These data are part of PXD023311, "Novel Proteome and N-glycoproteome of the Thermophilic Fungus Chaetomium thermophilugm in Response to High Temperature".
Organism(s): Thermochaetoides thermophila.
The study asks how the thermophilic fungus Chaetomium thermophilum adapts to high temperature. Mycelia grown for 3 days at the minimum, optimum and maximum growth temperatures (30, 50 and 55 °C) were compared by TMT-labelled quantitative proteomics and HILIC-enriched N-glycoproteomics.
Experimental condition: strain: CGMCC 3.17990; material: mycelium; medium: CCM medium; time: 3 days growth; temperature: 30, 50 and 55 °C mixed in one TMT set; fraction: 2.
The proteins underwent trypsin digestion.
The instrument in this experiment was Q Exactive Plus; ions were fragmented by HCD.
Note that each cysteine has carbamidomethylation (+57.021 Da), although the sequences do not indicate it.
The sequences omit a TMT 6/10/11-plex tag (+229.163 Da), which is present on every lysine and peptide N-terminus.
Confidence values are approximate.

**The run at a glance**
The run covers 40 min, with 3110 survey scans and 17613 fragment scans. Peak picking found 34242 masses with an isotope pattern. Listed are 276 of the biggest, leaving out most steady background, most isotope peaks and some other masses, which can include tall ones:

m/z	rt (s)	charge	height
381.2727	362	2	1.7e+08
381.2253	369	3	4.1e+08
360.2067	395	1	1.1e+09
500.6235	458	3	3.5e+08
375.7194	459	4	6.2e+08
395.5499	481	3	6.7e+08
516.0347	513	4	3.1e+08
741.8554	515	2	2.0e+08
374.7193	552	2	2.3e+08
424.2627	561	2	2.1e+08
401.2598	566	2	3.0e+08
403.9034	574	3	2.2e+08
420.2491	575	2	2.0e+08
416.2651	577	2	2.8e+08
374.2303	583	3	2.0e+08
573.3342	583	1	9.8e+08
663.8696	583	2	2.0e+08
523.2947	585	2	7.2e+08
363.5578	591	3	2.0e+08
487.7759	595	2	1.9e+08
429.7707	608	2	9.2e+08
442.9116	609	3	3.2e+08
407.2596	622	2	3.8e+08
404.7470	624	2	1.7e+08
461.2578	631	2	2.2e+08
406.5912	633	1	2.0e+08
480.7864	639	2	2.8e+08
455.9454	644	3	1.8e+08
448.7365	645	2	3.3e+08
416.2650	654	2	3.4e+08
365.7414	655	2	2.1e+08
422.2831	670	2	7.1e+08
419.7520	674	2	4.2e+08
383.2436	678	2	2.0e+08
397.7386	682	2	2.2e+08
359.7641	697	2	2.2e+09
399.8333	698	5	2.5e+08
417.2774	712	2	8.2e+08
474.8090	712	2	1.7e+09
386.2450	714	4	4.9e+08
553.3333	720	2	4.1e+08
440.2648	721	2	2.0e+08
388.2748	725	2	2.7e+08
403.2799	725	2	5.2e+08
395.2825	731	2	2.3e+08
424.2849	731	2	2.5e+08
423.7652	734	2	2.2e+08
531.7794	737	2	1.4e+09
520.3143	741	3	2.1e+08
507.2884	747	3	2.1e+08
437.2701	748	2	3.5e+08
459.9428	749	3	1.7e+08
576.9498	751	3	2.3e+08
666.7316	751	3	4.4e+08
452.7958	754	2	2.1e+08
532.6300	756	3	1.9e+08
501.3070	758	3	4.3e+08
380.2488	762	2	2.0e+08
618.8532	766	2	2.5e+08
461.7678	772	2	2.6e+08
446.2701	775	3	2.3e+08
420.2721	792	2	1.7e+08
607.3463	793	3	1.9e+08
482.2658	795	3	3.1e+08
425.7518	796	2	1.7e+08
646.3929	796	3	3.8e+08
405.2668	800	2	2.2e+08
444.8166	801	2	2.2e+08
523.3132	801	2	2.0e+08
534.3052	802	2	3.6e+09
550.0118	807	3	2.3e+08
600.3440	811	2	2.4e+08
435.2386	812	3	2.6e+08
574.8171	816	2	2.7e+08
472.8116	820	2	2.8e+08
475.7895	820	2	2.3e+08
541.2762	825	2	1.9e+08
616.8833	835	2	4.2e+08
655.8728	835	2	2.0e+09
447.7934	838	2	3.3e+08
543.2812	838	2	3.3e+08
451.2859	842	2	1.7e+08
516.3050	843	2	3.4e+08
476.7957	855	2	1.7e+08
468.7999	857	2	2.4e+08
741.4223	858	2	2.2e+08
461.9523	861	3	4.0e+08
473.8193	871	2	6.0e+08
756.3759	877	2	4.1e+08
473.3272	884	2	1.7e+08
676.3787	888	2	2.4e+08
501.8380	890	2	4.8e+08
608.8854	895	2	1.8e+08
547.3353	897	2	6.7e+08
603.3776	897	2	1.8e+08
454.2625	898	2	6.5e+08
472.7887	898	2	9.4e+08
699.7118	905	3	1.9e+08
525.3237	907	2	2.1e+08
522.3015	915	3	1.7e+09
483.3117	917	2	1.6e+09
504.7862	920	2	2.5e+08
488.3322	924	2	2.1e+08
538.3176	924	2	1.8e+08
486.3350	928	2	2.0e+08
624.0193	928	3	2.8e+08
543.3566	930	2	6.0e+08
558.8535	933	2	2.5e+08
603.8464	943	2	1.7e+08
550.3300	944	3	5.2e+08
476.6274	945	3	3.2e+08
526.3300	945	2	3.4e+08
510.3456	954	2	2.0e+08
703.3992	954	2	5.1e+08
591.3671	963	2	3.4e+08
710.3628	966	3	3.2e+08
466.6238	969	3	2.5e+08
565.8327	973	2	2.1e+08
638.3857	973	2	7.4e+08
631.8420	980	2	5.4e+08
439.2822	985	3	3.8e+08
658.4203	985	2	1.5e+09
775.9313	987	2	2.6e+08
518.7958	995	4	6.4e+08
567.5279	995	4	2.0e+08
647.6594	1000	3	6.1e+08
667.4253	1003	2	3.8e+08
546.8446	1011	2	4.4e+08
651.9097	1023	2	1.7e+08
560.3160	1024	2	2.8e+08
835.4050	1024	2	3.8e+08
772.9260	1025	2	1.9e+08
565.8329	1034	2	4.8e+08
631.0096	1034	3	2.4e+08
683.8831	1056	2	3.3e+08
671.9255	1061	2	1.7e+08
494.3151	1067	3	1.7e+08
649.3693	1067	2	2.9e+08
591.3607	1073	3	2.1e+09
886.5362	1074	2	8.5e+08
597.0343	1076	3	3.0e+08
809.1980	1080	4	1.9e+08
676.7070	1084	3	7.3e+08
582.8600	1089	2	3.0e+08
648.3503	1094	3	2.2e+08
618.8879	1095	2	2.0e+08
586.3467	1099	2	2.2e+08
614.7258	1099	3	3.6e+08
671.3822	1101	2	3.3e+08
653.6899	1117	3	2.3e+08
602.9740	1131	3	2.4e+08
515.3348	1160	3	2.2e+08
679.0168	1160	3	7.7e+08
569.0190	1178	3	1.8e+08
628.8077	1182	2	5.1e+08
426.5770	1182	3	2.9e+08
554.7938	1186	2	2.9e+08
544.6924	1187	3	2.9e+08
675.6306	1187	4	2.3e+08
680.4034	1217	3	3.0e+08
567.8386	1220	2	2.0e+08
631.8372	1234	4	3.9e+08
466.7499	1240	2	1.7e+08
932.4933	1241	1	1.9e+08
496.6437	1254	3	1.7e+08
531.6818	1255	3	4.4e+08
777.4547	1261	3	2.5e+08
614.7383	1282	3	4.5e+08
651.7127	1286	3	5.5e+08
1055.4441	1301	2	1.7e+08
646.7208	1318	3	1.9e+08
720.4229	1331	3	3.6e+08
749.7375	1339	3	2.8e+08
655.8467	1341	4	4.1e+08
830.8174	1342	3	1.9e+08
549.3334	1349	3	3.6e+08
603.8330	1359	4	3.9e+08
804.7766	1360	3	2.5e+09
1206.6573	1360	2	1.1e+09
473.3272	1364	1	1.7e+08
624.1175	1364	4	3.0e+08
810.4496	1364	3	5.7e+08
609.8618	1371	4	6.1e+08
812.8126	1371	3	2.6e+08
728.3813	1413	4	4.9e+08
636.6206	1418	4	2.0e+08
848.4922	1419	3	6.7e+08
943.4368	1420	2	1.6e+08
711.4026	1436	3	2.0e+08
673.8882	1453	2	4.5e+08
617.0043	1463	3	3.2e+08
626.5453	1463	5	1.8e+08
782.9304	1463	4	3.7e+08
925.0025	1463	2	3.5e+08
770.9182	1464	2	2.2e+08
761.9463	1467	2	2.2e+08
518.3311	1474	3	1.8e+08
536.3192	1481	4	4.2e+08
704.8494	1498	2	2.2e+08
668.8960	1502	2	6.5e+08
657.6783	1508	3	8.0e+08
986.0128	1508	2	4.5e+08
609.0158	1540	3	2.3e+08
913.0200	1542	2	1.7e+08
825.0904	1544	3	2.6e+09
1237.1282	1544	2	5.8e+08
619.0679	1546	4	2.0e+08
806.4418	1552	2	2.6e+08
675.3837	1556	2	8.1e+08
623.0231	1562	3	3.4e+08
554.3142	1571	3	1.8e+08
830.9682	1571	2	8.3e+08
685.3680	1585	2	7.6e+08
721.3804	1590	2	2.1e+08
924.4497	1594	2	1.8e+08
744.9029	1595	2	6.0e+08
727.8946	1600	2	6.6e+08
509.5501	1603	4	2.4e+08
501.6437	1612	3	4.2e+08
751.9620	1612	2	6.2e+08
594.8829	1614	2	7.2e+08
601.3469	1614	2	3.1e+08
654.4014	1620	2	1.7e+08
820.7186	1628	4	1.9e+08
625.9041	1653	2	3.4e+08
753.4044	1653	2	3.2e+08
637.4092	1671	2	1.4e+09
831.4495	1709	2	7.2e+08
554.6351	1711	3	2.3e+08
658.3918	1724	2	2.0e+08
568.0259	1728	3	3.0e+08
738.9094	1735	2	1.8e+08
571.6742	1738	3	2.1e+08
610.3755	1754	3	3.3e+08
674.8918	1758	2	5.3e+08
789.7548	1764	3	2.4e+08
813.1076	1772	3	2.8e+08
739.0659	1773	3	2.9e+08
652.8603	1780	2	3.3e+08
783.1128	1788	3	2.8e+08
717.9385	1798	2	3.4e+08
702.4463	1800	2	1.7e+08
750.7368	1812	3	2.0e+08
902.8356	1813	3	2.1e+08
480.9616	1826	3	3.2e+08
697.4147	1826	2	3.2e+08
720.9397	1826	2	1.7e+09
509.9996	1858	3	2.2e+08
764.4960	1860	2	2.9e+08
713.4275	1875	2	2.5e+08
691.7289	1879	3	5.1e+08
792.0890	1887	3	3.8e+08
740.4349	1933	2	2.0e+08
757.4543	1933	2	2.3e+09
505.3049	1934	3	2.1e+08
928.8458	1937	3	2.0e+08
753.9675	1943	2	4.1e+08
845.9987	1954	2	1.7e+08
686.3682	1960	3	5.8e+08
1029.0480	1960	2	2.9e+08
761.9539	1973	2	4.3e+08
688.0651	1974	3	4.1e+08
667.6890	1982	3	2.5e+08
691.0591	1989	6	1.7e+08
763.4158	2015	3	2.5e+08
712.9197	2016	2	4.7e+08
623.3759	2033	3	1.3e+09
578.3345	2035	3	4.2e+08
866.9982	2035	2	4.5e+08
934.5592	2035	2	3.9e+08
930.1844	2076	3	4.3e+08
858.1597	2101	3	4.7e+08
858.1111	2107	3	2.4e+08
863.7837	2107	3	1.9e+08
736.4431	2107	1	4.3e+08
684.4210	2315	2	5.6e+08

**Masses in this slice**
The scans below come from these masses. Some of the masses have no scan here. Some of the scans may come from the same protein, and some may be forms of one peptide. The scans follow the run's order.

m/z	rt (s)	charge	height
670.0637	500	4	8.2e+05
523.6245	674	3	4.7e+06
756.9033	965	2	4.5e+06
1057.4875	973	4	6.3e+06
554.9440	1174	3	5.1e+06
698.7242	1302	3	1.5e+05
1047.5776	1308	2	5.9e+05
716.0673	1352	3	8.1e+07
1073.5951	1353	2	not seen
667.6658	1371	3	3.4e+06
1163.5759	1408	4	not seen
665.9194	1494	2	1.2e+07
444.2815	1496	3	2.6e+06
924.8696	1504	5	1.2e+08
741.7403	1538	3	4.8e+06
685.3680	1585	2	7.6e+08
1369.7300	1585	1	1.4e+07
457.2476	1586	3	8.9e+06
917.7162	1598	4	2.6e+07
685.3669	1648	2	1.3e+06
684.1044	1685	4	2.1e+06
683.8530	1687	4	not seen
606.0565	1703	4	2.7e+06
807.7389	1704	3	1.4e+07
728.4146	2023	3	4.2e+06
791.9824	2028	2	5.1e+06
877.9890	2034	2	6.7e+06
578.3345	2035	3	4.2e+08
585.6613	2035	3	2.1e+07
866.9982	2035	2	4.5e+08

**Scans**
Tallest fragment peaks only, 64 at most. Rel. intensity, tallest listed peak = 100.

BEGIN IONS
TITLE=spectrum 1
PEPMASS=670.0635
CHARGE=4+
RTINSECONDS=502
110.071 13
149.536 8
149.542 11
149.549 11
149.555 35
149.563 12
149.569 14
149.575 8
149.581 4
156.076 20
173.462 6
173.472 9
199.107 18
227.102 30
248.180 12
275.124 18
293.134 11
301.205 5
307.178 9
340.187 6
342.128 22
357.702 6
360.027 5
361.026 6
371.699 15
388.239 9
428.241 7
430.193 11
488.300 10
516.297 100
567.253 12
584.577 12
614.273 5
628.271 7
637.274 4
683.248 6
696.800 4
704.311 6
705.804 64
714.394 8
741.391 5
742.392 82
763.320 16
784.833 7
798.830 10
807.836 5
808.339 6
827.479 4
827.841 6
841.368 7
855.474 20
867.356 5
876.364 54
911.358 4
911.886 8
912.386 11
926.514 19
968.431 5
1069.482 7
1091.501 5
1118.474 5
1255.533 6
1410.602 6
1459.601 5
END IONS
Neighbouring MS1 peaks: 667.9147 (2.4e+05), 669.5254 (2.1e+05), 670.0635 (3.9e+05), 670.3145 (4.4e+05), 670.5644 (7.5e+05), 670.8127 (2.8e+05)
Sequences that fit: no reliable match

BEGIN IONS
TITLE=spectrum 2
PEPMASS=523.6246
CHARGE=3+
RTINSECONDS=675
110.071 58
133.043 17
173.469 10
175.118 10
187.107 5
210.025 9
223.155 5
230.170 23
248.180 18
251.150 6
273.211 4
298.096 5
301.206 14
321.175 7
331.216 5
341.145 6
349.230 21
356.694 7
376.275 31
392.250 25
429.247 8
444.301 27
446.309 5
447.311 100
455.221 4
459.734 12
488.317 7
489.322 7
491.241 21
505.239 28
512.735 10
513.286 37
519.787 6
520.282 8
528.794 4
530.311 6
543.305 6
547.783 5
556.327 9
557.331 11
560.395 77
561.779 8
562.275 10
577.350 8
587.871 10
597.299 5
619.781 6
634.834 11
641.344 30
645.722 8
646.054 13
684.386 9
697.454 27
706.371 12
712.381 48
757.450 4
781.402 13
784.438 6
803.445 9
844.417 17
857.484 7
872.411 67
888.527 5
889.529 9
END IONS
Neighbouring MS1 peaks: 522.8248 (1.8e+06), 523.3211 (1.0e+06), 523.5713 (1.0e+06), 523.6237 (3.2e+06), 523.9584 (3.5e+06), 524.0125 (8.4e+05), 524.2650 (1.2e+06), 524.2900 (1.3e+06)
Sequences that fit:
* APDQACHLAK (high)
Protein: Putative 14-3-3 protein (CTHT_0054410, G0SBQ5, Chaetomium thermophilum)
Fragment annotation:
y1	376.275
y2	447.311
y3	560.395
y4	697.454
y4(2+)	349.230
y5	857.484
y5(2+)	429.247
y7(2+)	528.794
y9(2+)	634.834
b1	301.206
b3	513.286
b4	641.344
b5	712.381
b6	872.411
b7(2+)	505.239
b8(2+)	561.779
b9(2+)	597.299
y7-NH3(2+)	520.282
a1	273.211
a5	684.386
a6	844.417
int HL-CO	223.155
int HL	251.150
int CH	298.096
int PDQ	341.145
imm. H	110.071
imm. C(cam)	133.043
tag ion	230.170
b8(2+) 13C	562.275

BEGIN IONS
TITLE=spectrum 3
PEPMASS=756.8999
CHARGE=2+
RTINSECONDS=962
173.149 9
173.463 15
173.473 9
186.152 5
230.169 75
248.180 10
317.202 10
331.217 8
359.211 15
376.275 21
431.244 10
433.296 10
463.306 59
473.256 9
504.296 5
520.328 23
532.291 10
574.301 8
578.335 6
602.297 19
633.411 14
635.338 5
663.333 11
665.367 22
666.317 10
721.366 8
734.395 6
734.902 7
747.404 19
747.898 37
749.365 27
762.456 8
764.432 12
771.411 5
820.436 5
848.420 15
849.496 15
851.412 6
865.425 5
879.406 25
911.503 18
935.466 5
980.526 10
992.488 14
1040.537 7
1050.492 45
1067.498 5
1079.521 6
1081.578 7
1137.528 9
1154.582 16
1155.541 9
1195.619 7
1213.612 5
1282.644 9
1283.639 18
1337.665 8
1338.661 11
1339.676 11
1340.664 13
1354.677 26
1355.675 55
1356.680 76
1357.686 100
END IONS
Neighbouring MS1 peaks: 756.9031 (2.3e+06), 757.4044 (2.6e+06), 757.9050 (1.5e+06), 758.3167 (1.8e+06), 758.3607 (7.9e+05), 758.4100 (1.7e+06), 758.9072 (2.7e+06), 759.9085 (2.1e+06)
Sequences that fit:
* ENEFVSDSK (high)
Protein: Protein BCP1 (CTHT_0034510, G0S6D3, Chaetomium thermophilum)
Fragment annotation:
y1	376.275
y2	463.306
y3	578.335
y4	665.367
y5	764.432
y6	911.503
y7	1040.537
y8	1154.582
b1	359.211
b2	473.256
b3	602.297
b4	749.365
b6	935.466
b7	1050.492
b8	1137.528
y5-NH3	747.404
a1	331.217
a3	574.301
a4	721.366
parent-H2O(2+)	747.898
tag ion	230.169
Probably co-isolated: SNTMSEISGK, charge 2, m/z 756.41; its peaks: b2 431.244, y2 433.296, y3 520.328, b3 532.291, y4 633.411, b4 663.333, y5 762.456, b6 879.406, y7 980.526, b7 992.488, b8 1079.521, y8 1081.578, y9 1195.619

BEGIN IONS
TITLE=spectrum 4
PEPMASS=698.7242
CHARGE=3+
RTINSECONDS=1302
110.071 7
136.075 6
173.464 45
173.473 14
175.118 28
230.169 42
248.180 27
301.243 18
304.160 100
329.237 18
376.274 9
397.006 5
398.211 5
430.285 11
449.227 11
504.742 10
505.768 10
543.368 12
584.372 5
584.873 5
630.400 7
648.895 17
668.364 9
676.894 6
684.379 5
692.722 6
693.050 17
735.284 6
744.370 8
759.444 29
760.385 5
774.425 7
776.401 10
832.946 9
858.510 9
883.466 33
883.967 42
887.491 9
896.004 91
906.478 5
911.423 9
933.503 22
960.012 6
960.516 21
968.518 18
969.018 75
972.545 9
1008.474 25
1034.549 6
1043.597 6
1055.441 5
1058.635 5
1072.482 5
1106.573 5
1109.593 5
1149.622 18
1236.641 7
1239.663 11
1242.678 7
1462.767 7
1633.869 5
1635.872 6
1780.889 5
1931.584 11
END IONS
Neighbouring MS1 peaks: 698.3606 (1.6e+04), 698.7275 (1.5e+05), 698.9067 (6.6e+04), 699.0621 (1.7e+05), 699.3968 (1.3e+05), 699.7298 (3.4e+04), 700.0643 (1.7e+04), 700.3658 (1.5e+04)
Sequences that fit:
* VTISEVNAQFKDER (high)
Protein: Arsenite translocating ATPase-like protein (CTHT_0061710, G0SFE0, Chaetomium thermophilum)
Fragment annotation:
y1	175.118
y2	304.160
y8	1236.641
y9(2+)	668.364
y11(2+)	776.401
y12(2+)	832.946
y13(2+)	883.466
b1	329.237
b2	430.285
b3	543.368
b4	630.400
b5	759.444
b6	858.510
b7	972.545
b8	1043.597
b12(2+)	896.004
b13(2+)	960.516
y5-NH3	906.478
y6-NH3	1034.549
b12-NH3(2+)	887.491
a1	301.243
parent-H2O(3+)	692.722
parent-NH3(3+)	693.050
tag ion	230.169
y13(2+) 13C	883.967

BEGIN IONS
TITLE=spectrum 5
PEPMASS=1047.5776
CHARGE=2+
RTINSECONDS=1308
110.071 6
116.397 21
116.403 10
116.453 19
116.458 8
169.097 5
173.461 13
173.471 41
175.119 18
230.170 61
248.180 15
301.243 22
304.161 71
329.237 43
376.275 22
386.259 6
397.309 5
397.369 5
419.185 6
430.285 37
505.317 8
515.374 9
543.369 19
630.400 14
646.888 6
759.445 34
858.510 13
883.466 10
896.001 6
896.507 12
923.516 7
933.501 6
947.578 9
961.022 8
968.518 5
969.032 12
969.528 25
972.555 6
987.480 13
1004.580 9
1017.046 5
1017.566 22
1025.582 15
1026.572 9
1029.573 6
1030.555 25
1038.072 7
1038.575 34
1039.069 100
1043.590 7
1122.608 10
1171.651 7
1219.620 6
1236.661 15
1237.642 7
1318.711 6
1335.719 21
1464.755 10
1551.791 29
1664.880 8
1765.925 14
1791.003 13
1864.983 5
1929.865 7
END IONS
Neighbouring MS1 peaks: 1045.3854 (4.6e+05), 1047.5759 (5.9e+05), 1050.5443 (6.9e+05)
Same neutral mass as scan 4, at another charge and at about the same time. Recurring here: that scan's b6, b7, b8, b12(2+), y1, y2, y8 and y13(2+).
Sequences that fit:
* VTISEVNAQFKDER (high)
Protein: Arsenite translocating ATPase-like protein (CTHT_0061710, G0SFE0, Chaetomium thermophilum)
Fragment annotation:
y1	175.119
y2	304.161
y3	419.185
y5	923.516
y7	1122.608
y8	1236.661
y9	1335.719
y10	1464.755
y11	1551.791
y12	1664.880
y13	1765.925
y13(2+)	883.466
b1	329.237
b2	430.285
b3	543.369
b4	630.400
b5	759.445
b6	858.510
b7	972.555
b8	1043.590
b9	1171.651
b10	1318.711
b12	1791.003
b12(2+)	896.001
y8-NH3	1219.620
b8-H2O	1025.582
b8-NH3	1026.572
a1	301.243
a3	515.374
parent-H2O(2+)	1038.575
parent-NH3(2+)	1039.069
tag ion	230.170

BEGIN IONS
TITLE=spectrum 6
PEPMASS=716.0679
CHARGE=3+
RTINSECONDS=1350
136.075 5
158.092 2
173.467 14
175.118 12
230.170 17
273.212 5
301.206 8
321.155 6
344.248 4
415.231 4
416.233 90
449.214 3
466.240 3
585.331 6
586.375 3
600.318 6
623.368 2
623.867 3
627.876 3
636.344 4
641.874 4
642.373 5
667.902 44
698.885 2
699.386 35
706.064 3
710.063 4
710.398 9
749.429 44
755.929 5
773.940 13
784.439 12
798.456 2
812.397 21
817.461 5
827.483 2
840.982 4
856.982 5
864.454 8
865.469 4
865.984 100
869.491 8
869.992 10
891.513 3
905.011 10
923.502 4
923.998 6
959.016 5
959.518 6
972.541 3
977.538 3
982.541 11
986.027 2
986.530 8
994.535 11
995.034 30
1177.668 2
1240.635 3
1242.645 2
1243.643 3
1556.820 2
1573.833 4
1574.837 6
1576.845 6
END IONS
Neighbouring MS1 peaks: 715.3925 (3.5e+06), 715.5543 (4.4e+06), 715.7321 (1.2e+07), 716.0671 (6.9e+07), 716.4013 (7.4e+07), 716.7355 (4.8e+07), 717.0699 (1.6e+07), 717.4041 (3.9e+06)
Sequences that fit:
* ADPSPDKIDLGIGAYR (high)
Protein: Aspartate aminotransferase (CTHT_0031520, G0S4M3, Chaetomium thermophilum)
Fragment annotation:
y1	175.118
y4	466.240
y6	636.344
y7	749.429
y8	864.454
y9	977.538
y10(2+)	667.902
y12(2+)	773.940
y13(2+)	817.461
y14(2+)	865.984
y15(2+)	923.502
b1	301.206
b2	416.233
b4	600.318
b6	812.397
b7(2+)	585.331
b8(2+)	641.874
b9(2+)	699.386
b10(2+)	755.929
b11(2+)	784.439
b12(2+)	840.982
b13(2+)	869.491
b14(2+)	905.011
y1-NH3	158.092
y2-NH3	321.155
y4-NH3	449.214
y14-H2O(2+)	856.982
a1	273.212
parent-H2O(3+)	710.063
parent-NH3(3+)	710.398
int DKI	586.375
int PDKID	798.456
imm. Y	136.075
tag ion	230.170
b8(2+) 13C	642.373
b13(2+) 13C	869.992
y15(2+) 13C	923.998

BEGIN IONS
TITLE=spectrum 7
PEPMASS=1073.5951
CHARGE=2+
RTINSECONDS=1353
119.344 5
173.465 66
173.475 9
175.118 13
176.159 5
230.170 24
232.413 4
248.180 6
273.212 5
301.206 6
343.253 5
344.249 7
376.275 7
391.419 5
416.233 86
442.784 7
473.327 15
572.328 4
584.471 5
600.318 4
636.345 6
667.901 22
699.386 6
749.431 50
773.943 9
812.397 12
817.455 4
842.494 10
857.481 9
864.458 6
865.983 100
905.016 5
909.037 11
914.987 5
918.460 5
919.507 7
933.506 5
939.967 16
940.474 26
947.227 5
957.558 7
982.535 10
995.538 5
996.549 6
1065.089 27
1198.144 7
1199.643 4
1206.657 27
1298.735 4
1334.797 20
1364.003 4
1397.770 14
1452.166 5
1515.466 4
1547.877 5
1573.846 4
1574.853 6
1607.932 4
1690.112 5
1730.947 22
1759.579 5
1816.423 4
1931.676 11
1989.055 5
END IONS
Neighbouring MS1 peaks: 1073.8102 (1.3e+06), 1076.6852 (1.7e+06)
The same neutral mass as scan 6, at another charge and at about the same time. Shared peaks include that scan's y1, y6, y7, y8, y10(2+), y12(2+), y13(2+) and y14(2+).
Sequences that fit:
* ADPSPDKIDLGIGAYR (high)
Protein: Aspartate aminotransferase (CTHT_0031520, G0S4M3, Chaetomium thermophilum)
Fragment annotation:
y1	175.118
y6	636.345
y7	749.431
y8	864.458
y10	1334.797
y10(2+)	667.901
y12(2+)	773.943
y13(2+)	817.455
y14	1730.947
y14(2+)	865.983
b1	301.206
b2	416.233
b4	600.318
b6	812.397
b9	1397.770
b9(2+)	699.386
b14(2+)	905.016
y15-NH3(2+)	914.987
a1	273.212
parent-NH3(2+)	1065.089
tag ion	230.170

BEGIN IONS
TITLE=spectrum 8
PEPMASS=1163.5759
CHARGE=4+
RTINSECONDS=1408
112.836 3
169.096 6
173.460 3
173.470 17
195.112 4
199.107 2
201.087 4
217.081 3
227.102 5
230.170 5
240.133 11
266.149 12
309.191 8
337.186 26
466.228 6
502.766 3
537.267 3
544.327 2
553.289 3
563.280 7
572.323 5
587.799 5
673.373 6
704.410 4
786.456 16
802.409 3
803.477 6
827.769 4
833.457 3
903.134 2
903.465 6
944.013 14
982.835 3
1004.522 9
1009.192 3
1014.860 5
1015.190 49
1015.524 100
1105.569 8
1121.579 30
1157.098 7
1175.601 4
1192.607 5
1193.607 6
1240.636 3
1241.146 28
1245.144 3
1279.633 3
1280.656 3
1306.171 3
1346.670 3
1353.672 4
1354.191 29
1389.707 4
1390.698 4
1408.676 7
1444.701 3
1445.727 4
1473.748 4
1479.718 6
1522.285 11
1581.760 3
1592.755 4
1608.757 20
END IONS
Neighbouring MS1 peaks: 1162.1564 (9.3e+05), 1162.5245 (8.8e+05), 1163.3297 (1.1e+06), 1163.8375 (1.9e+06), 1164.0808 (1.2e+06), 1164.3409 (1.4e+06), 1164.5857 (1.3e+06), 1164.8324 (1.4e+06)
Sequences that fit:
* DNLTLW[Dioxidation]TSSEAEPPAAPEPAAPEEPKQEAAAEEQKAE (fairly high)
Protein: Putative 14-3-3 protein (CTHT_0054410, G0SBQ5, Chaetomium thermophilum)
Fragment annotation:
y4	704.410
y5	833.457
y9	1175.601
y13(2+)	944.013
y16(2+)	1121.579
y17(2+)	1157.098
y19(2+)	1241.146
y19(3+)	827.769
y21(2+)	1354.191
y21(3+)	903.134
y22(2+)	1389.707
y24(2+)	1473.748
y24(3+)	982.835
y25(2+)	1522.285
y25(3+)	1015.190
b3	572.323
b4	673.373
b5	786.456
b6	1004.522
b7	1105.569
b8	1192.607
b9	1279.633
b10	1408.676
b11	1479.718
b12	1608.757
y2-H2O	201.087
y7-H2O	1015.524
a3	544.327
int PA	169.096
int PP	195.112
int EP-CO	199.107
int SE	217.081
int EP	227.102
int PAA	240.133
int PPA	266.149
int PPAA	337.186
int PAAPE	466.228
int PPAAPE	563.280
tag ion	230.170
y21(3+) 13C	903.465
b8 13C	1193.607

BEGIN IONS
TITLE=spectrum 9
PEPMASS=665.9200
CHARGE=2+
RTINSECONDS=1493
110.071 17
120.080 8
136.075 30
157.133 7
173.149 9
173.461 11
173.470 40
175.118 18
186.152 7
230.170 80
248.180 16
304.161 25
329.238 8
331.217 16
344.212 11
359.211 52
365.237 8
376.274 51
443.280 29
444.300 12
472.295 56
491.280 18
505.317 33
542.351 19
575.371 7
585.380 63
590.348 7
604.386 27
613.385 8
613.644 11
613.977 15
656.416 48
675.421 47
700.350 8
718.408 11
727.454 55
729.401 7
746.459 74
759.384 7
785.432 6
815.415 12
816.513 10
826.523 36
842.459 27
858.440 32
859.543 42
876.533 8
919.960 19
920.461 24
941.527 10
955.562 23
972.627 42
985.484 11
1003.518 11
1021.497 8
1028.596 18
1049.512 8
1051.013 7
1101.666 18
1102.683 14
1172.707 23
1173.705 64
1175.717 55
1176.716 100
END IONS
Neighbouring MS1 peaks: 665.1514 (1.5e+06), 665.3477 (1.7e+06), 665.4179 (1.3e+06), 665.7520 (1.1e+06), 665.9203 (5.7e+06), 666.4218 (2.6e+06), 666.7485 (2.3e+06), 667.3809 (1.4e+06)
Sequences that fit:
* ELLAAVEK (high)
Protein: SET domain-containing protein (CTHT_0055420, G0SC03, Chaetomium thermophilum)
Fragment annotation:
y1	376.274
y2	505.317
y3	604.386
y4	675.421
y5	746.459
y6	859.543
y7	972.627
b1	359.211
b2	472.295
b3	585.380
b4	656.416
b5	727.454
b6	826.523
b7	955.562
a1	331.217
a2	444.300
tag ion	230.170
Probably co-isolated: SVSPEEYVSLTAQK, charge 3, m/z 666.04; its peaks: y3 575.371, b5 729.401, b6 858.440, y6 876.533, b7 1021.497

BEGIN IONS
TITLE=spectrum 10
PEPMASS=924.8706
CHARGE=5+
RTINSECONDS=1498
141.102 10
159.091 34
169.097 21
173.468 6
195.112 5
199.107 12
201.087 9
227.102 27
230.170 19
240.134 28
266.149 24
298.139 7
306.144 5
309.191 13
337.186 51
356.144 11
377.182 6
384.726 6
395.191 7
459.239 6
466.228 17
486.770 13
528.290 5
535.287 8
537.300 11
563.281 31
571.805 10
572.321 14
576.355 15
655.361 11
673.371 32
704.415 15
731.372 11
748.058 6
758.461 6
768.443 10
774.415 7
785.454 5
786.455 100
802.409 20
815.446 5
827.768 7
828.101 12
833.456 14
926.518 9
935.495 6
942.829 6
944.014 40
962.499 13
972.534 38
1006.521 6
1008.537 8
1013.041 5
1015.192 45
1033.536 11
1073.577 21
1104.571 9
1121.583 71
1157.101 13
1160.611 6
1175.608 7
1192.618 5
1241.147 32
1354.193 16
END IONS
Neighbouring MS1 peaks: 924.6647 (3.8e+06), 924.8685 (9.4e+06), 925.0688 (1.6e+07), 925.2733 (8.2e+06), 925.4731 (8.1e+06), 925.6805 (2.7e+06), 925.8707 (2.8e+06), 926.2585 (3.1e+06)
Sequences that fit:
* DNLTLWTSSEAEPPAAPEPAAPEEPKQEAAAEEQKAE via the M+1 peak (high)
Protein: Putative 14-3-3 protein (CTHT_0054410, G0SBQ5, Chaetomium thermophilum)
Fragment annotation:
y3	576.355
y4	704.415
y5	833.456
y6	962.499
y7	1033.536
y8	1104.571
y9	1175.608
y13(2+)	944.014
y14(2+)	1008.537
y16(2+)	1121.583
y16(3+)	748.058
y17(2+)	1157.101
y18(2+)	1192.618
y19(2+)	1241.147
y19(3+)	827.768
y21(2+)	1354.193
y25(3+)	1015.192
b2	459.239
b3	572.321
b4	673.371
b5	786.455
b6	972.534
b7	1073.577
b8	1160.611
y2-H2O	201.087
y5-H2O	815.446
y13-NH3(2+)	935.495
b4-H2O	655.361
b5-H2O	768.443
a5	758.461
int PA-CO	141.102
int PA	169.097
int PP	195.112
int EP-CO	199.107
int EP	227.102
int PAA	240.134
int PPA	266.149
int AEP	298.139
int PPAA	337.186
int PEE	356.144
int AEPP	395.191
int PAAPE	466.228
int PPAAPE	563.281
imm. W	159.091
tag ion	230.170
y19(3+) 13C	828.101

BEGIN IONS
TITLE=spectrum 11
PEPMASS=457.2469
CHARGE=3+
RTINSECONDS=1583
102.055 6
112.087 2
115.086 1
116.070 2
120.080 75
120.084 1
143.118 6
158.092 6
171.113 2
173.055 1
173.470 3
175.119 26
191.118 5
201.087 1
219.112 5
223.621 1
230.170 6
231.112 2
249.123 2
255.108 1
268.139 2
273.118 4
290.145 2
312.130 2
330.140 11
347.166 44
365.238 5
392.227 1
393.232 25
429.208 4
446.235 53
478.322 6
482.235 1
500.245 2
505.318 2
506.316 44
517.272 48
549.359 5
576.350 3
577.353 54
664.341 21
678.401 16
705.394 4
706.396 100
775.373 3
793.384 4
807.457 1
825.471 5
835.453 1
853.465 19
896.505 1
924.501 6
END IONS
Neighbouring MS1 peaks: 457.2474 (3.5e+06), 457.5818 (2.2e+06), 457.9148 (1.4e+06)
Sequences that fit:
* YLAEFAVGDR (high)
Protein: Putative 14-3-3 protein (CTHT_0054410, G0SBQ5, Chaetomium thermophilum)
Fragment annotation:
y1	175.119
y2	290.145
y3	347.166
y4	446.235
y4(2+)	223.621
y5	517.272
y6	664.341
y7	793.384
b1	393.232
b2	506.316
b3	577.353
b4	706.396
b5	853.465
b6	924.501
y1-NH3	158.092
y2-NH3	273.118
y3-NH3	330.140
y4-NH3	429.208
y5-NH3	500.245
y7-H2O	775.373
b5-H2O	835.453
a1	365.238
a2	478.322
a3	549.359
a4	678.401
a5	825.471
a6	896.505
int AV-CO	143.118
int AV	171.113
int GD	173.055
int FA-CO	191.118
int AE	201.087
int FA	219.112
imm. E	102.055
imm. R-NH3	112.087
imm. F	120.080
tag ion	230.170

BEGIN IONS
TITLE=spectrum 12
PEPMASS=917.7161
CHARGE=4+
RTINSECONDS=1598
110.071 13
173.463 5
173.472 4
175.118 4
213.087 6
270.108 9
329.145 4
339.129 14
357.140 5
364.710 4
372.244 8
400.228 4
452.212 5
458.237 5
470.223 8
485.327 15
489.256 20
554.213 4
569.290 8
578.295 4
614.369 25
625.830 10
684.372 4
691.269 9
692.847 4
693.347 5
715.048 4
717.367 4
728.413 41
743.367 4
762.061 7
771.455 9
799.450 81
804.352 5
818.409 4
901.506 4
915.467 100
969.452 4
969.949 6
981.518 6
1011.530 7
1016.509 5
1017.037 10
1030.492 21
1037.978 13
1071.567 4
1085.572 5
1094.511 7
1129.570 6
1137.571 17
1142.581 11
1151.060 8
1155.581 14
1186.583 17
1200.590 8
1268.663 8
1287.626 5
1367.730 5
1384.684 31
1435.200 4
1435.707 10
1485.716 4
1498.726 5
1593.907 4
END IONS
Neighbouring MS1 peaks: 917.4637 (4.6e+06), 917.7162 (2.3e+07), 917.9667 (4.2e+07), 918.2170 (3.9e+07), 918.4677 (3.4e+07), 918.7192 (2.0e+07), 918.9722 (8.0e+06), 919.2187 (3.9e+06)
Sequences that fit:
* AALENAPDGSIVLLHACAHNPTGVDPTLDQWR (high)
Protein: Aspartate aminotransferase (CTHT_0031520, G0S4M3, Chaetomium thermophilum)
Fragment annotation:
y1	175.118
y3	489.256
y5	717.367
y6	818.409
y7	915.467
y7(2+)	458.237
y8	1030.492
y9	1129.570
y10	1186.583
y11	1287.626
y12	1384.684
y12(2+)	692.847
y13	1498.726
y17(2+)	969.452
y18(2+)	1037.978
y19(2+)	1094.511
y20(2+)	1151.060
y21(2+)	1200.590
y26(2+)	1435.200
b2	372.244
b3	485.327
b4	614.369
b5	728.413
b6	799.450
b8	1011.530
b10	1155.581
b11	1268.663
b12	1367.730
b14	1593.907
b16(2+)	901.506
b17(2+)	981.518
b18(2+)	1017.037
b19(2+)	1085.572
b20(2+)	1142.581
b20(3+)	762.061
b10-H2O	1137.571
a6	771.455
int PD	213.087
int PDG	270.108
int PDGS	357.140
int PDGSI	470.223
int PDGSIV	569.290
imm. H	110.071
y12(2+) 13C	693.347
y17(2+) 13C	969.949
y26(2+) 13C	1435.707

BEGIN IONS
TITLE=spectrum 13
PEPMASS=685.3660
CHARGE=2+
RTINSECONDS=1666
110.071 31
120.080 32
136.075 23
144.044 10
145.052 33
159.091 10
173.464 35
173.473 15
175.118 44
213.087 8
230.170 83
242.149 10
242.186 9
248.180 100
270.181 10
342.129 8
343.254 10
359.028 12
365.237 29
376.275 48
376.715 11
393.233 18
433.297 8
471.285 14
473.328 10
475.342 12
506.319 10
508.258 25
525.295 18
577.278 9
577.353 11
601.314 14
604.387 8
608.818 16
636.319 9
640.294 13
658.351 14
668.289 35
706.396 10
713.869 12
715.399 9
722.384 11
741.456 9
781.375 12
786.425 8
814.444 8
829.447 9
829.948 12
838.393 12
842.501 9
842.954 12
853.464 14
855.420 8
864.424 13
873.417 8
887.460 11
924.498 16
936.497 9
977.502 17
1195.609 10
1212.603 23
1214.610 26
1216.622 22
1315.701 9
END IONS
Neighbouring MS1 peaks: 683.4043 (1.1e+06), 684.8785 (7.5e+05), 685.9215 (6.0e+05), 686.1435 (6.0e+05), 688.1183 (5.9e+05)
The same neutral mass as scan 11, at another charge. Recurring here: that scan's b1, b2, b3, b4, b5, b6 and y1.
Sequences that fit:
* YLAEFAVGDR (high)
Protein: Putative 14-3-3 protein (CTHT_0054410, G0SBQ5, Chaetomium thermophilum)
Fragment annotation:
y1	175.118
y8	864.424
y9	977.502
b1	393.233
b2	506.319
b3	577.353
b4	706.396
b5	853.464
b6	924.498
b9	1195.609
a1	365.237
imm. F	120.080
imm. Y	136.075
tag ion	230.170

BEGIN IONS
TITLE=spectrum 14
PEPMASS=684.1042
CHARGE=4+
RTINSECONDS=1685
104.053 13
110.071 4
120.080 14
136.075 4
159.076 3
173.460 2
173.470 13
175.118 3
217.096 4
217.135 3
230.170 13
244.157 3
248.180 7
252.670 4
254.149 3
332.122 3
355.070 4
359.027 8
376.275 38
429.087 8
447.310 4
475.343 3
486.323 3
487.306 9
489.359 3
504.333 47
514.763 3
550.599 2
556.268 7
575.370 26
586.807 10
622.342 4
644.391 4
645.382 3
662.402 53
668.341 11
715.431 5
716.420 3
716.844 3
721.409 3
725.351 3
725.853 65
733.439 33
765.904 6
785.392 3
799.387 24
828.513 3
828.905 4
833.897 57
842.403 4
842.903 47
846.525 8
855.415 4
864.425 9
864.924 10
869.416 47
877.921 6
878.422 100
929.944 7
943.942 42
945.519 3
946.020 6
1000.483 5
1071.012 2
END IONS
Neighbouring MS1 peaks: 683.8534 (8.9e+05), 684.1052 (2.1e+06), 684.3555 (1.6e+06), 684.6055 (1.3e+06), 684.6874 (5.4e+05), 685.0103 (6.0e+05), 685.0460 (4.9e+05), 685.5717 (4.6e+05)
Sequences that fit:
* LREEQTGEYDFSAMLASAQK via the M+1 peak (high)
Protein: SET domain-containing protein (CTHT_0055420, G0SC03, Chaetomium thermophilum)
Fragment annotation:
y1	376.275
y2	504.333
y2(2+)	252.670
y3	575.370
y4	662.402
y5	733.439
y6	846.525
b8(2+)	586.807
b9(2+)	668.341
b10(2+)	725.853
b11(2+)	799.387
b12(2+)	842.903
b13(2+)	878.422
b14(2+)	943.942
b15(2+)	1000.483
y2-H2O	486.323
y2-NH3	487.306
y2-NH3(2+)	244.157
y4-H2O	644.391
y4-NH3	645.382
y5-H2O	715.431
y6-H2O	828.513
y14-H2O(2+)	864.924
b10-H2O(2+)	716.844
b12-H2O(2+)	833.897
b13-H2O(2+)	869.416
b17-NH3(2+)	1071.012
int TG	159.076
imm. M	104.053
imm. F	120.080
imm. Y	136.075
tag ion	230.170

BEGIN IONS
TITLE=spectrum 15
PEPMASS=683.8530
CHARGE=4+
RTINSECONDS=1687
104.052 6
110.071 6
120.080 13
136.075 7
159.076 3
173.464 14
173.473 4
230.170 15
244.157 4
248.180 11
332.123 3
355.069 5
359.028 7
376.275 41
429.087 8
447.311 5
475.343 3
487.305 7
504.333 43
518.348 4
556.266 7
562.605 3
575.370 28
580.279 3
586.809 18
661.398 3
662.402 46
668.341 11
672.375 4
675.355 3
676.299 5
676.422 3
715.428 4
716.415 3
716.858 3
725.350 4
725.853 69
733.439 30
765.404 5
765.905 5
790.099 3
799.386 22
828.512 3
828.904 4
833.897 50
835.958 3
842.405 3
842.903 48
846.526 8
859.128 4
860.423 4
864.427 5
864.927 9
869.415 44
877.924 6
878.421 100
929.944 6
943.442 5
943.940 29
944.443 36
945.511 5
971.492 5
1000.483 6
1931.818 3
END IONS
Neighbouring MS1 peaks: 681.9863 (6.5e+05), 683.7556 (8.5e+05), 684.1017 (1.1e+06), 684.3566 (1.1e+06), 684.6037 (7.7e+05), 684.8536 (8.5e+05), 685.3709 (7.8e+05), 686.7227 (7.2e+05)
Sequences that fit:
* LREEQTGEYDFSAMLASAQK (high)
Protein: SET domain-containing protein (CTHT_0055420, G0SC03, Chaetomium thermophilum)
Fragment annotation:
y1	376.275
y2	504.333
y3	575.370
y4	662.402
y5	733.439
y6	846.526
b8(2+)	586.809
b9(2+)	668.341
b10(2+)	725.853
b11(2+)	799.386
b12(2+)	842.903
b13(2+)	878.421
b14(2+)	943.940
b15(2+)	1000.483
y2-NH3	487.305
y2-NH3(2+)	244.157
y5-H2O	715.428
y5-NH3	716.415
y6-H2O	828.512
y14-H2O(2+)	864.927
b12-H2O(2+)	833.897
b13-H2O(2+)	869.415
int TG	159.076
imm. M	104.052
imm. F	120.080
imm. Y	136.075
tag ion	230.170
b14(2+) 13C	944.443

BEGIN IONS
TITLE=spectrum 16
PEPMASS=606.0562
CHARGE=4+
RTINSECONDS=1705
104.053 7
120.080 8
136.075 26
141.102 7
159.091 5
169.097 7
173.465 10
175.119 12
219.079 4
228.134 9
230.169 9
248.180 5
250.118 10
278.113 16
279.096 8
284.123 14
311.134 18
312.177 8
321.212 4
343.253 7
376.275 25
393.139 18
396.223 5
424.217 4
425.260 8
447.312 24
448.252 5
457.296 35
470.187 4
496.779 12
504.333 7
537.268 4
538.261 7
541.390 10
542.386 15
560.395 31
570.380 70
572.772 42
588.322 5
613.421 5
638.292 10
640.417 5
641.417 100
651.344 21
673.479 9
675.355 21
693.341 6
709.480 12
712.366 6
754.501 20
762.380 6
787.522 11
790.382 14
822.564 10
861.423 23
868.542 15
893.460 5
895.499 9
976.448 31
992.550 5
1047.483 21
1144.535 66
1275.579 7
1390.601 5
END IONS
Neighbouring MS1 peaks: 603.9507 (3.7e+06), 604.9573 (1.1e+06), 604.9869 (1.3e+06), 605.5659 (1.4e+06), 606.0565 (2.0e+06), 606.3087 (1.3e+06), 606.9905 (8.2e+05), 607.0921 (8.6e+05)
Sequences that fit:
* INLAINYDMPADADSYLHR (high)
Protein: ATP-dependent RNA helicase SUB2 (CTHT_0012740, G0S189, Chaetomium thermophilum)
Fragment annotation:
y1	175.119
y2	312.177
y3	425.260
y4	588.322
y5	675.355
y6	790.382
y7	861.423
y8	976.448
y9	1047.483
y10	1144.535
y10(2+)	572.772
y11	1275.579
y11(2+)	638.292
y12	1390.601
b1	343.253
b2	457.296
b3	570.380
b4	641.417
b5	754.501
b6	868.542
a3	542.386
a4	613.421
int PA-CO	141.102
int PA	169.097
int NL	228.134
int NY-CO	250.118
int NY	278.113
int YD	279.096
int PAD	284.123
int NYD	393.139
int PADAD	470.187
imm. M	104.053
imm. Y	136.075
tag ion	230.169

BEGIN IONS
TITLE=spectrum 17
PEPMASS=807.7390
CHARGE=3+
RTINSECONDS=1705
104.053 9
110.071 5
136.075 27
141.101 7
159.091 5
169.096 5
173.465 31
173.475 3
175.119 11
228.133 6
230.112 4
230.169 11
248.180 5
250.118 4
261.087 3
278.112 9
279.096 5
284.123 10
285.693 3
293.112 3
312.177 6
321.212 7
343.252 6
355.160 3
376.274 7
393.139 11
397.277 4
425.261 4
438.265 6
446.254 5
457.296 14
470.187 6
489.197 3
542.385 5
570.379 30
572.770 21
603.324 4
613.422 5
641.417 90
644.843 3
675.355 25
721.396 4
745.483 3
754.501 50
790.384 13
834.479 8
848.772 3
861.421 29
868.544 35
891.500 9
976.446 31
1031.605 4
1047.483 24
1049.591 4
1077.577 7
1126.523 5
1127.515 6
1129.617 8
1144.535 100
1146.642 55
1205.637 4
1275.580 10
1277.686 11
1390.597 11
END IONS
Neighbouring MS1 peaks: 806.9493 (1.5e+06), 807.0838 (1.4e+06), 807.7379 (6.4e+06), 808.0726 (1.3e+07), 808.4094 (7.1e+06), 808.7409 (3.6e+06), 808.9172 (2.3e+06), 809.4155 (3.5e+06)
The same neutral mass as scan 16, at another charge and at about the same time. The peaks in common include that scan's y6, y7, y8, y9, y10, y10(2+), y11 and y12.
Sequences that fit:
* INLAINYDMPADADSYLHR (high)
Protein: ATP-dependent RNA helicase SUB2 (CTHT_0012740, G0S189, Chaetomium thermophilum)
Fragment annotation:
y1	175.119
y2	312.177
y3	425.261
y5	675.355
y6	790.384
y7	861.421
y8	976.446
y9	1047.483
y10	1144.535
y10(2+)	572.770
y11	1275.580
y12	1390.597
b1	343.252
b2	457.296
b3	570.379
b4	641.417
b5	754.501
b6	868.544
b7	1031.605
b8	1146.642
y10-H2O	1126.523
y10-NH3	1127.515
a3	542.385
a4	613.422
int PA-CO	141.101
int PA	169.096
int NL	228.133
int NY-CO	250.118
int NY	278.112
int YD	279.096
int PAD	284.123
int PADA	355.160
int NYD	393.139
int PADAD	470.187
imm. M	104.053
imm. H	110.071
imm. Y	136.075
tag ion	230.169

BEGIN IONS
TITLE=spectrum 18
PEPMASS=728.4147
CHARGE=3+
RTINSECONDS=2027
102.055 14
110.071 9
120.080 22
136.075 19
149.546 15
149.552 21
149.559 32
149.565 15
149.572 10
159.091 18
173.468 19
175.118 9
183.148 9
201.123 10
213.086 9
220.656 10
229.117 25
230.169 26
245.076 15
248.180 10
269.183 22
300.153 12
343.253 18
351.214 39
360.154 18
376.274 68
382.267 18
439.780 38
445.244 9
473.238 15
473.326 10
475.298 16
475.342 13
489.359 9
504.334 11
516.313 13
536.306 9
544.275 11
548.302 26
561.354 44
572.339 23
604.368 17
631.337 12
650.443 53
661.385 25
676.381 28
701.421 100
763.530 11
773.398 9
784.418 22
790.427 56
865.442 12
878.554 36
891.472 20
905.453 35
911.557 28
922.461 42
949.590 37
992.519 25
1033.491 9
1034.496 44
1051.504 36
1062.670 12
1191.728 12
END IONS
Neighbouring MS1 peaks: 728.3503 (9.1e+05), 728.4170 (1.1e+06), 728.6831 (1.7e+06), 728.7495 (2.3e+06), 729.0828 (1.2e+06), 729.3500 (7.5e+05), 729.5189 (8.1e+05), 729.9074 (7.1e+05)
Sequences that fit: no peptide assigned

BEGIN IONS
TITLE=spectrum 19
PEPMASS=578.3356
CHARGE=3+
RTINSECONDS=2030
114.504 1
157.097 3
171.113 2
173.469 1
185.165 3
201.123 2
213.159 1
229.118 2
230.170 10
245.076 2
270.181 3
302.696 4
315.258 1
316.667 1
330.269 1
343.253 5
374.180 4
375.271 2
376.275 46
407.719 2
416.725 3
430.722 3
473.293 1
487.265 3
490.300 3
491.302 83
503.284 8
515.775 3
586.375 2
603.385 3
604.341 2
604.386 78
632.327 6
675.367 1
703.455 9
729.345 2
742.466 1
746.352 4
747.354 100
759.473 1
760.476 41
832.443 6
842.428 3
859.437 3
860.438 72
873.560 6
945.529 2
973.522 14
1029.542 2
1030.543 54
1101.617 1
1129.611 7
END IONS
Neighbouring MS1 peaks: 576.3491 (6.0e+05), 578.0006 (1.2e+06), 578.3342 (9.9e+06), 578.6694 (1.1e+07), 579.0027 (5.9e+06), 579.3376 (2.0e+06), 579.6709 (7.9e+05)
Sequences that fit:
* ICEDILGVLDK (high)
Protein: Putative 14-3-3 protein (CTHT_0054410, G0SBQ5, Chaetomium thermophilum)
Fragment annotation:
y1	376.275
y2	491.302
y3	604.386
y3(2+)	302.696
y4	703.455
y5	760.476
y6	873.560
b1	343.253
b2	503.284
b3	632.327
b4	747.354
b5	860.438
b6	973.522
b7	1030.543
b8	1129.611
y2-H2O	473.293
y3-H2O	586.375
y5-H2O	742.466
b4-H2O	729.345
b5-H2O	842.428
a1	315.258
a5	832.443
a6	945.529
a8	1101.617
int GV	157.097
int LG	171.113
int VL-CO	185.165
int DI-CO	201.123
int VL	213.159
int DI	229.118
int ED	245.076
int LGV	270.181
tag ion	230.170

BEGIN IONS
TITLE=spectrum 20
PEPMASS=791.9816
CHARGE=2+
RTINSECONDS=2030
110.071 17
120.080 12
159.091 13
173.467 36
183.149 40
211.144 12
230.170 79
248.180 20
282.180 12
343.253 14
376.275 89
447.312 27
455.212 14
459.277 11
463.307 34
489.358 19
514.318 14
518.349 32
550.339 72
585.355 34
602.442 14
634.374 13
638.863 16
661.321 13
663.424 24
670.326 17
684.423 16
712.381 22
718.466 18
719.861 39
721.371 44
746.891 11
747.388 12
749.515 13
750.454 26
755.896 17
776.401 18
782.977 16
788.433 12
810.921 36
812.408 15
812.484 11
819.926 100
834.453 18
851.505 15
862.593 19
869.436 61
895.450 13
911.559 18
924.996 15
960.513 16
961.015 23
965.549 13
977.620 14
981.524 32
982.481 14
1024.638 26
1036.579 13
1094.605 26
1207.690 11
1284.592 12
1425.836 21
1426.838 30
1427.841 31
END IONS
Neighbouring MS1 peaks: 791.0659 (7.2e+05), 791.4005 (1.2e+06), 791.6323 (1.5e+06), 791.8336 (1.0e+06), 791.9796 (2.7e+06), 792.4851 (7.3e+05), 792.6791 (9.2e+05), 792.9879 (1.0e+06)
Sequences that fit:
* TQFDLFLIK (high)
Protein: Nucleoporin NUP84 (NUP84, G0SER9, Chaetomium thermophilum)
Fragment annotation:
y1	376.275
y2	489.358
y3	602.442
y4	749.515
y5	862.593
y6	977.620
b2	459.277
b4	721.371
b5	834.453
b6	981.524
b7	1094.605
b8	1207.690
parent-H2O(2+)	782.977
imm. F	120.080
tag ion	230.170

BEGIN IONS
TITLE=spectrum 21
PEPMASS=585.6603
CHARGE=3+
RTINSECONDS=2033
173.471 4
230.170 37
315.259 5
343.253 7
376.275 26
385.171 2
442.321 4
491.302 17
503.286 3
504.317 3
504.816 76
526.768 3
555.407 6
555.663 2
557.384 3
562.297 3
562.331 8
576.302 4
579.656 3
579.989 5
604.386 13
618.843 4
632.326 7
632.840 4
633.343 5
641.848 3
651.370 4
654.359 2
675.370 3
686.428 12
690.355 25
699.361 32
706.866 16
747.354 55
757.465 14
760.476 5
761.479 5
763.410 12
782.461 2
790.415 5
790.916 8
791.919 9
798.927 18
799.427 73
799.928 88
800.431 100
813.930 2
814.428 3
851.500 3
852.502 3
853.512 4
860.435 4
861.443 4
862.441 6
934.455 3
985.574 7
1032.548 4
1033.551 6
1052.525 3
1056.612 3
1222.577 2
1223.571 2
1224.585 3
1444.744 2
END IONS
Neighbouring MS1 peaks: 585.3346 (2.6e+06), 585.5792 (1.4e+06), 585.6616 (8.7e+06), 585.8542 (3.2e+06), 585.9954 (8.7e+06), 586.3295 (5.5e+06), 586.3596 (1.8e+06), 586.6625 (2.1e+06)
Sequences that fit: no reliable match

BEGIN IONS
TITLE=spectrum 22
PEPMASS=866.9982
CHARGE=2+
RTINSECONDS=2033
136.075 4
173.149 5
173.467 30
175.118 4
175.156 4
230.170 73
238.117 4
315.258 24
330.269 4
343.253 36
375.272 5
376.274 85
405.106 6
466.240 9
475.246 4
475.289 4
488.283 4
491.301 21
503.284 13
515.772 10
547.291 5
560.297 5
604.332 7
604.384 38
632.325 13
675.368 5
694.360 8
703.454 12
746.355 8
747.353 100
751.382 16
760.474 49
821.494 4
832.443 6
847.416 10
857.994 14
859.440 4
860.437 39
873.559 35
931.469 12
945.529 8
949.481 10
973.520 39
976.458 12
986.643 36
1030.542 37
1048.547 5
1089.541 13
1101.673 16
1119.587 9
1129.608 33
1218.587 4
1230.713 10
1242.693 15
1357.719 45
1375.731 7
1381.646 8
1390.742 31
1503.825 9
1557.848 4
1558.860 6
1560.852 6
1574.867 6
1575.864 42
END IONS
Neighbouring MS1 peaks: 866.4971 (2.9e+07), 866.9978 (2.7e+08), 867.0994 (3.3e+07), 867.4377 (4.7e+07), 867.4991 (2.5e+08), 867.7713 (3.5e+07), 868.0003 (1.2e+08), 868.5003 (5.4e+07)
Same neutral mass as scan 19, in a different charge state and at about the same time. Recurring here: that scan's b7, b8, y1, y2, y3, y4, y5 and y6.
Sequences that fit:
* ICEDILGVLDK (high)
Protein: Putative 14-3-3 protein (CTHT_0054410, G0SBQ5, Chaetomium thermophilum)
Fragment annotation:
y1	376.274
y2	491.301
y3	604.384
y4	703.454
y5	760.474
y6	873.559
y7	986.643
y8	1101.673
y9	1230.713
y10	1390.742
b1	343.253
b2	503.284
b3	632.325
b4	747.353
b5	860.437
b6	973.520
b7	1030.542
b8	1129.608
b9	1242.693
b10	1357.719
a1	315.258
a2	475.289
a3	604.332
a5	832.443
a6	945.529
parent-H2O(2+)	857.994
int CED	405.106
tag ion	230.170

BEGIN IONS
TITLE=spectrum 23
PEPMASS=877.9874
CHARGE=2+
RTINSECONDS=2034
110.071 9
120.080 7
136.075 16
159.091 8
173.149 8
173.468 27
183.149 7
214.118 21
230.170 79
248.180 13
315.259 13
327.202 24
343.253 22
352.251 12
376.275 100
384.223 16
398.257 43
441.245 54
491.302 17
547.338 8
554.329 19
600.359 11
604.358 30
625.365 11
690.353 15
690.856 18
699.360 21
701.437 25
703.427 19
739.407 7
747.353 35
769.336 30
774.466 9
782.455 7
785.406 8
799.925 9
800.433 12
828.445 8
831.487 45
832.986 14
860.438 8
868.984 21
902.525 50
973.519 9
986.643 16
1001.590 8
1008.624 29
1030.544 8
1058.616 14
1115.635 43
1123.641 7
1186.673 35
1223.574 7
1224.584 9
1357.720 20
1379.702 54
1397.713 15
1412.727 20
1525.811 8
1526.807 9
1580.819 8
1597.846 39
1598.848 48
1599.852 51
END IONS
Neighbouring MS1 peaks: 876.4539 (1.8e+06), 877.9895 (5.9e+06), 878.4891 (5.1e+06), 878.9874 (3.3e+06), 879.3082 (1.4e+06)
Against scan 19, this peptide measures about 21.98 Da heavier. The peaks in common include scan 19's b1, b4, b5, b6, b7 and y1. Shifted by that mass: scan 19's y5 to 782.455.
Sequences that fit:
* ICEDILGVLDK + a sodium ion in place of a proton (+21.982 Da) (site open) (fairly high)
Protein: Putative 14-3-3 protein (CTHT_0054410, G0SBQ5, Chaetomium thermophilum)
Fragment annotation:
y1	376.275
y5	782.455
y7	1008.624
y8	1123.641
y10	1412.727
b1	343.253
b4	747.353
b5	860.438
b6	973.519
b7	1030.544
b10	1379.702
a1	315.259
parent-H2O(2+)	868.984
tag ion	230.170

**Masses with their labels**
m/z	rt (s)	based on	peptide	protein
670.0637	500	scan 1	unknown	-
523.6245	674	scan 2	APDQACHLAK	Putative 14-3-3 protein (G0SBQ5)
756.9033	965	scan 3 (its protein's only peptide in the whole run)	ENEFVSDSK	Protein BCP1 (G0S6D3) (rests on one peptide)
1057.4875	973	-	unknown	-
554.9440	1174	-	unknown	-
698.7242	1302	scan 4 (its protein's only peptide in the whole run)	VTISEVNAQFKDER	Arsenite translocating ATPase-like protein (G0SFE0) (rests on one peptide)
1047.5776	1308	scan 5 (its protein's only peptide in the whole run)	VTISEVNAQFKDER	Arsenite translocating ATPase-like protein (G0SFE0) (rests on one peptide)
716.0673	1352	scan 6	ADPSPDKIDLGIGAYR	Aspartate aminotransferase (G0S4M3)
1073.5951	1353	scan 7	ADPSPDKIDLGIGAYR	Aspartate aminotransferase (G0S4M3)
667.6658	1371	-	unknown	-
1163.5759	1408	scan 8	DNLTLW[Dioxidation]TSSEAEPPAAPEPAAPEEPKQEAAAEEQKAE	Putative 14-3-3 protein (G0SBQ5)
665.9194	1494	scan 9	ELLAAVEK	SET domain-containing protein (G0SC03)
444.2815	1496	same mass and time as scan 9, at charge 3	ELLAAVEK	SET domain-containing protein (G0SC03)
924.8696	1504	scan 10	DNLTLWTSSEAEPPAAPEPAAPEEPKQEAAAEEQKAE via the M+1 peak	Putative 14-3-3 protein (G0SBQ5)
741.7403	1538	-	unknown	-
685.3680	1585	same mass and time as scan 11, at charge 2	YLAEFAVGDR	Putative 14-3-3 protein (G0SBQ5)
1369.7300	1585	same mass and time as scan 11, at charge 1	YLAEFAVGDR	Putative 14-3-3 protein (G0SBQ5)
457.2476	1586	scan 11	YLAEFAVGDR	Putative 14-3-3 protein (G0SBQ5)
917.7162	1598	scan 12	AALENAPDGSIVLLHACAHNPTGVDPTLDQWR	Aspartate aminotransferase (G0S4M3)
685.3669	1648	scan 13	YLAEFAVGDR	Putative 14-3-3 protein (G0SBQ5)
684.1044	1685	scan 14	LREEQTGEYDFSAMLASAQK via the M+1 peak	SET domain-containing protein (G0SC03)
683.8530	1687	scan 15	LREEQTGEYDFSAMLASAQK	SET domain-containing protein (G0SC03)
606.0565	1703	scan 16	INLAINYDMPADADSYLHR	ATP-dependent RNA helicase SUB2 (G0S189)
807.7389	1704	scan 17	INLAINYDMPADADSYLHR	ATP-dependent RNA helicase SUB2 (G0S189)
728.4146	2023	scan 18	unknown	-
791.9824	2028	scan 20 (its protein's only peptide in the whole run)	TQFDLFLIK	NUP84 (rests on one peptide)
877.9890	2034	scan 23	ICEDILGVLDK plus a sodium ion in place of a proton (+21.982 Da), site not determined	Putative 14-3-3 protein (G0SBQ5)
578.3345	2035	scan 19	ICEDILGVLDK	Putative 14-3-3 protein (G0SBQ5)
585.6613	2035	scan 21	unknown	-
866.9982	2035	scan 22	ICEDILGVLDK	Putative 14-3-3 protein (G0SBQ5)

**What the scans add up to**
- Scans 2, 8, 10, 11, 13, 19, 22 and 23: 4 peptides of Putative 14-3-3 protein (CTHT_0054410, G0SBQ5, Chaetomium thermophilum). These scans cover residues 74-84, 109-118, 165-174 and 204-240 of its 240 residues.
- Scans 6, 7 and 12: 2 peptides of Aspartate aminotransferase (CTHT_0031520, G0S4M3, Chaetomium thermophilum). These scans cover residues 63-78 and 210-241 of its 450 residues.
- Scans 9, 14 and 15: 2 peptides of SET domain-containing protein (CTHT_0055420, G0SC03, Chaetomium thermophilum). These scans cover residues 313-332 and 554-561 of its 713 residues.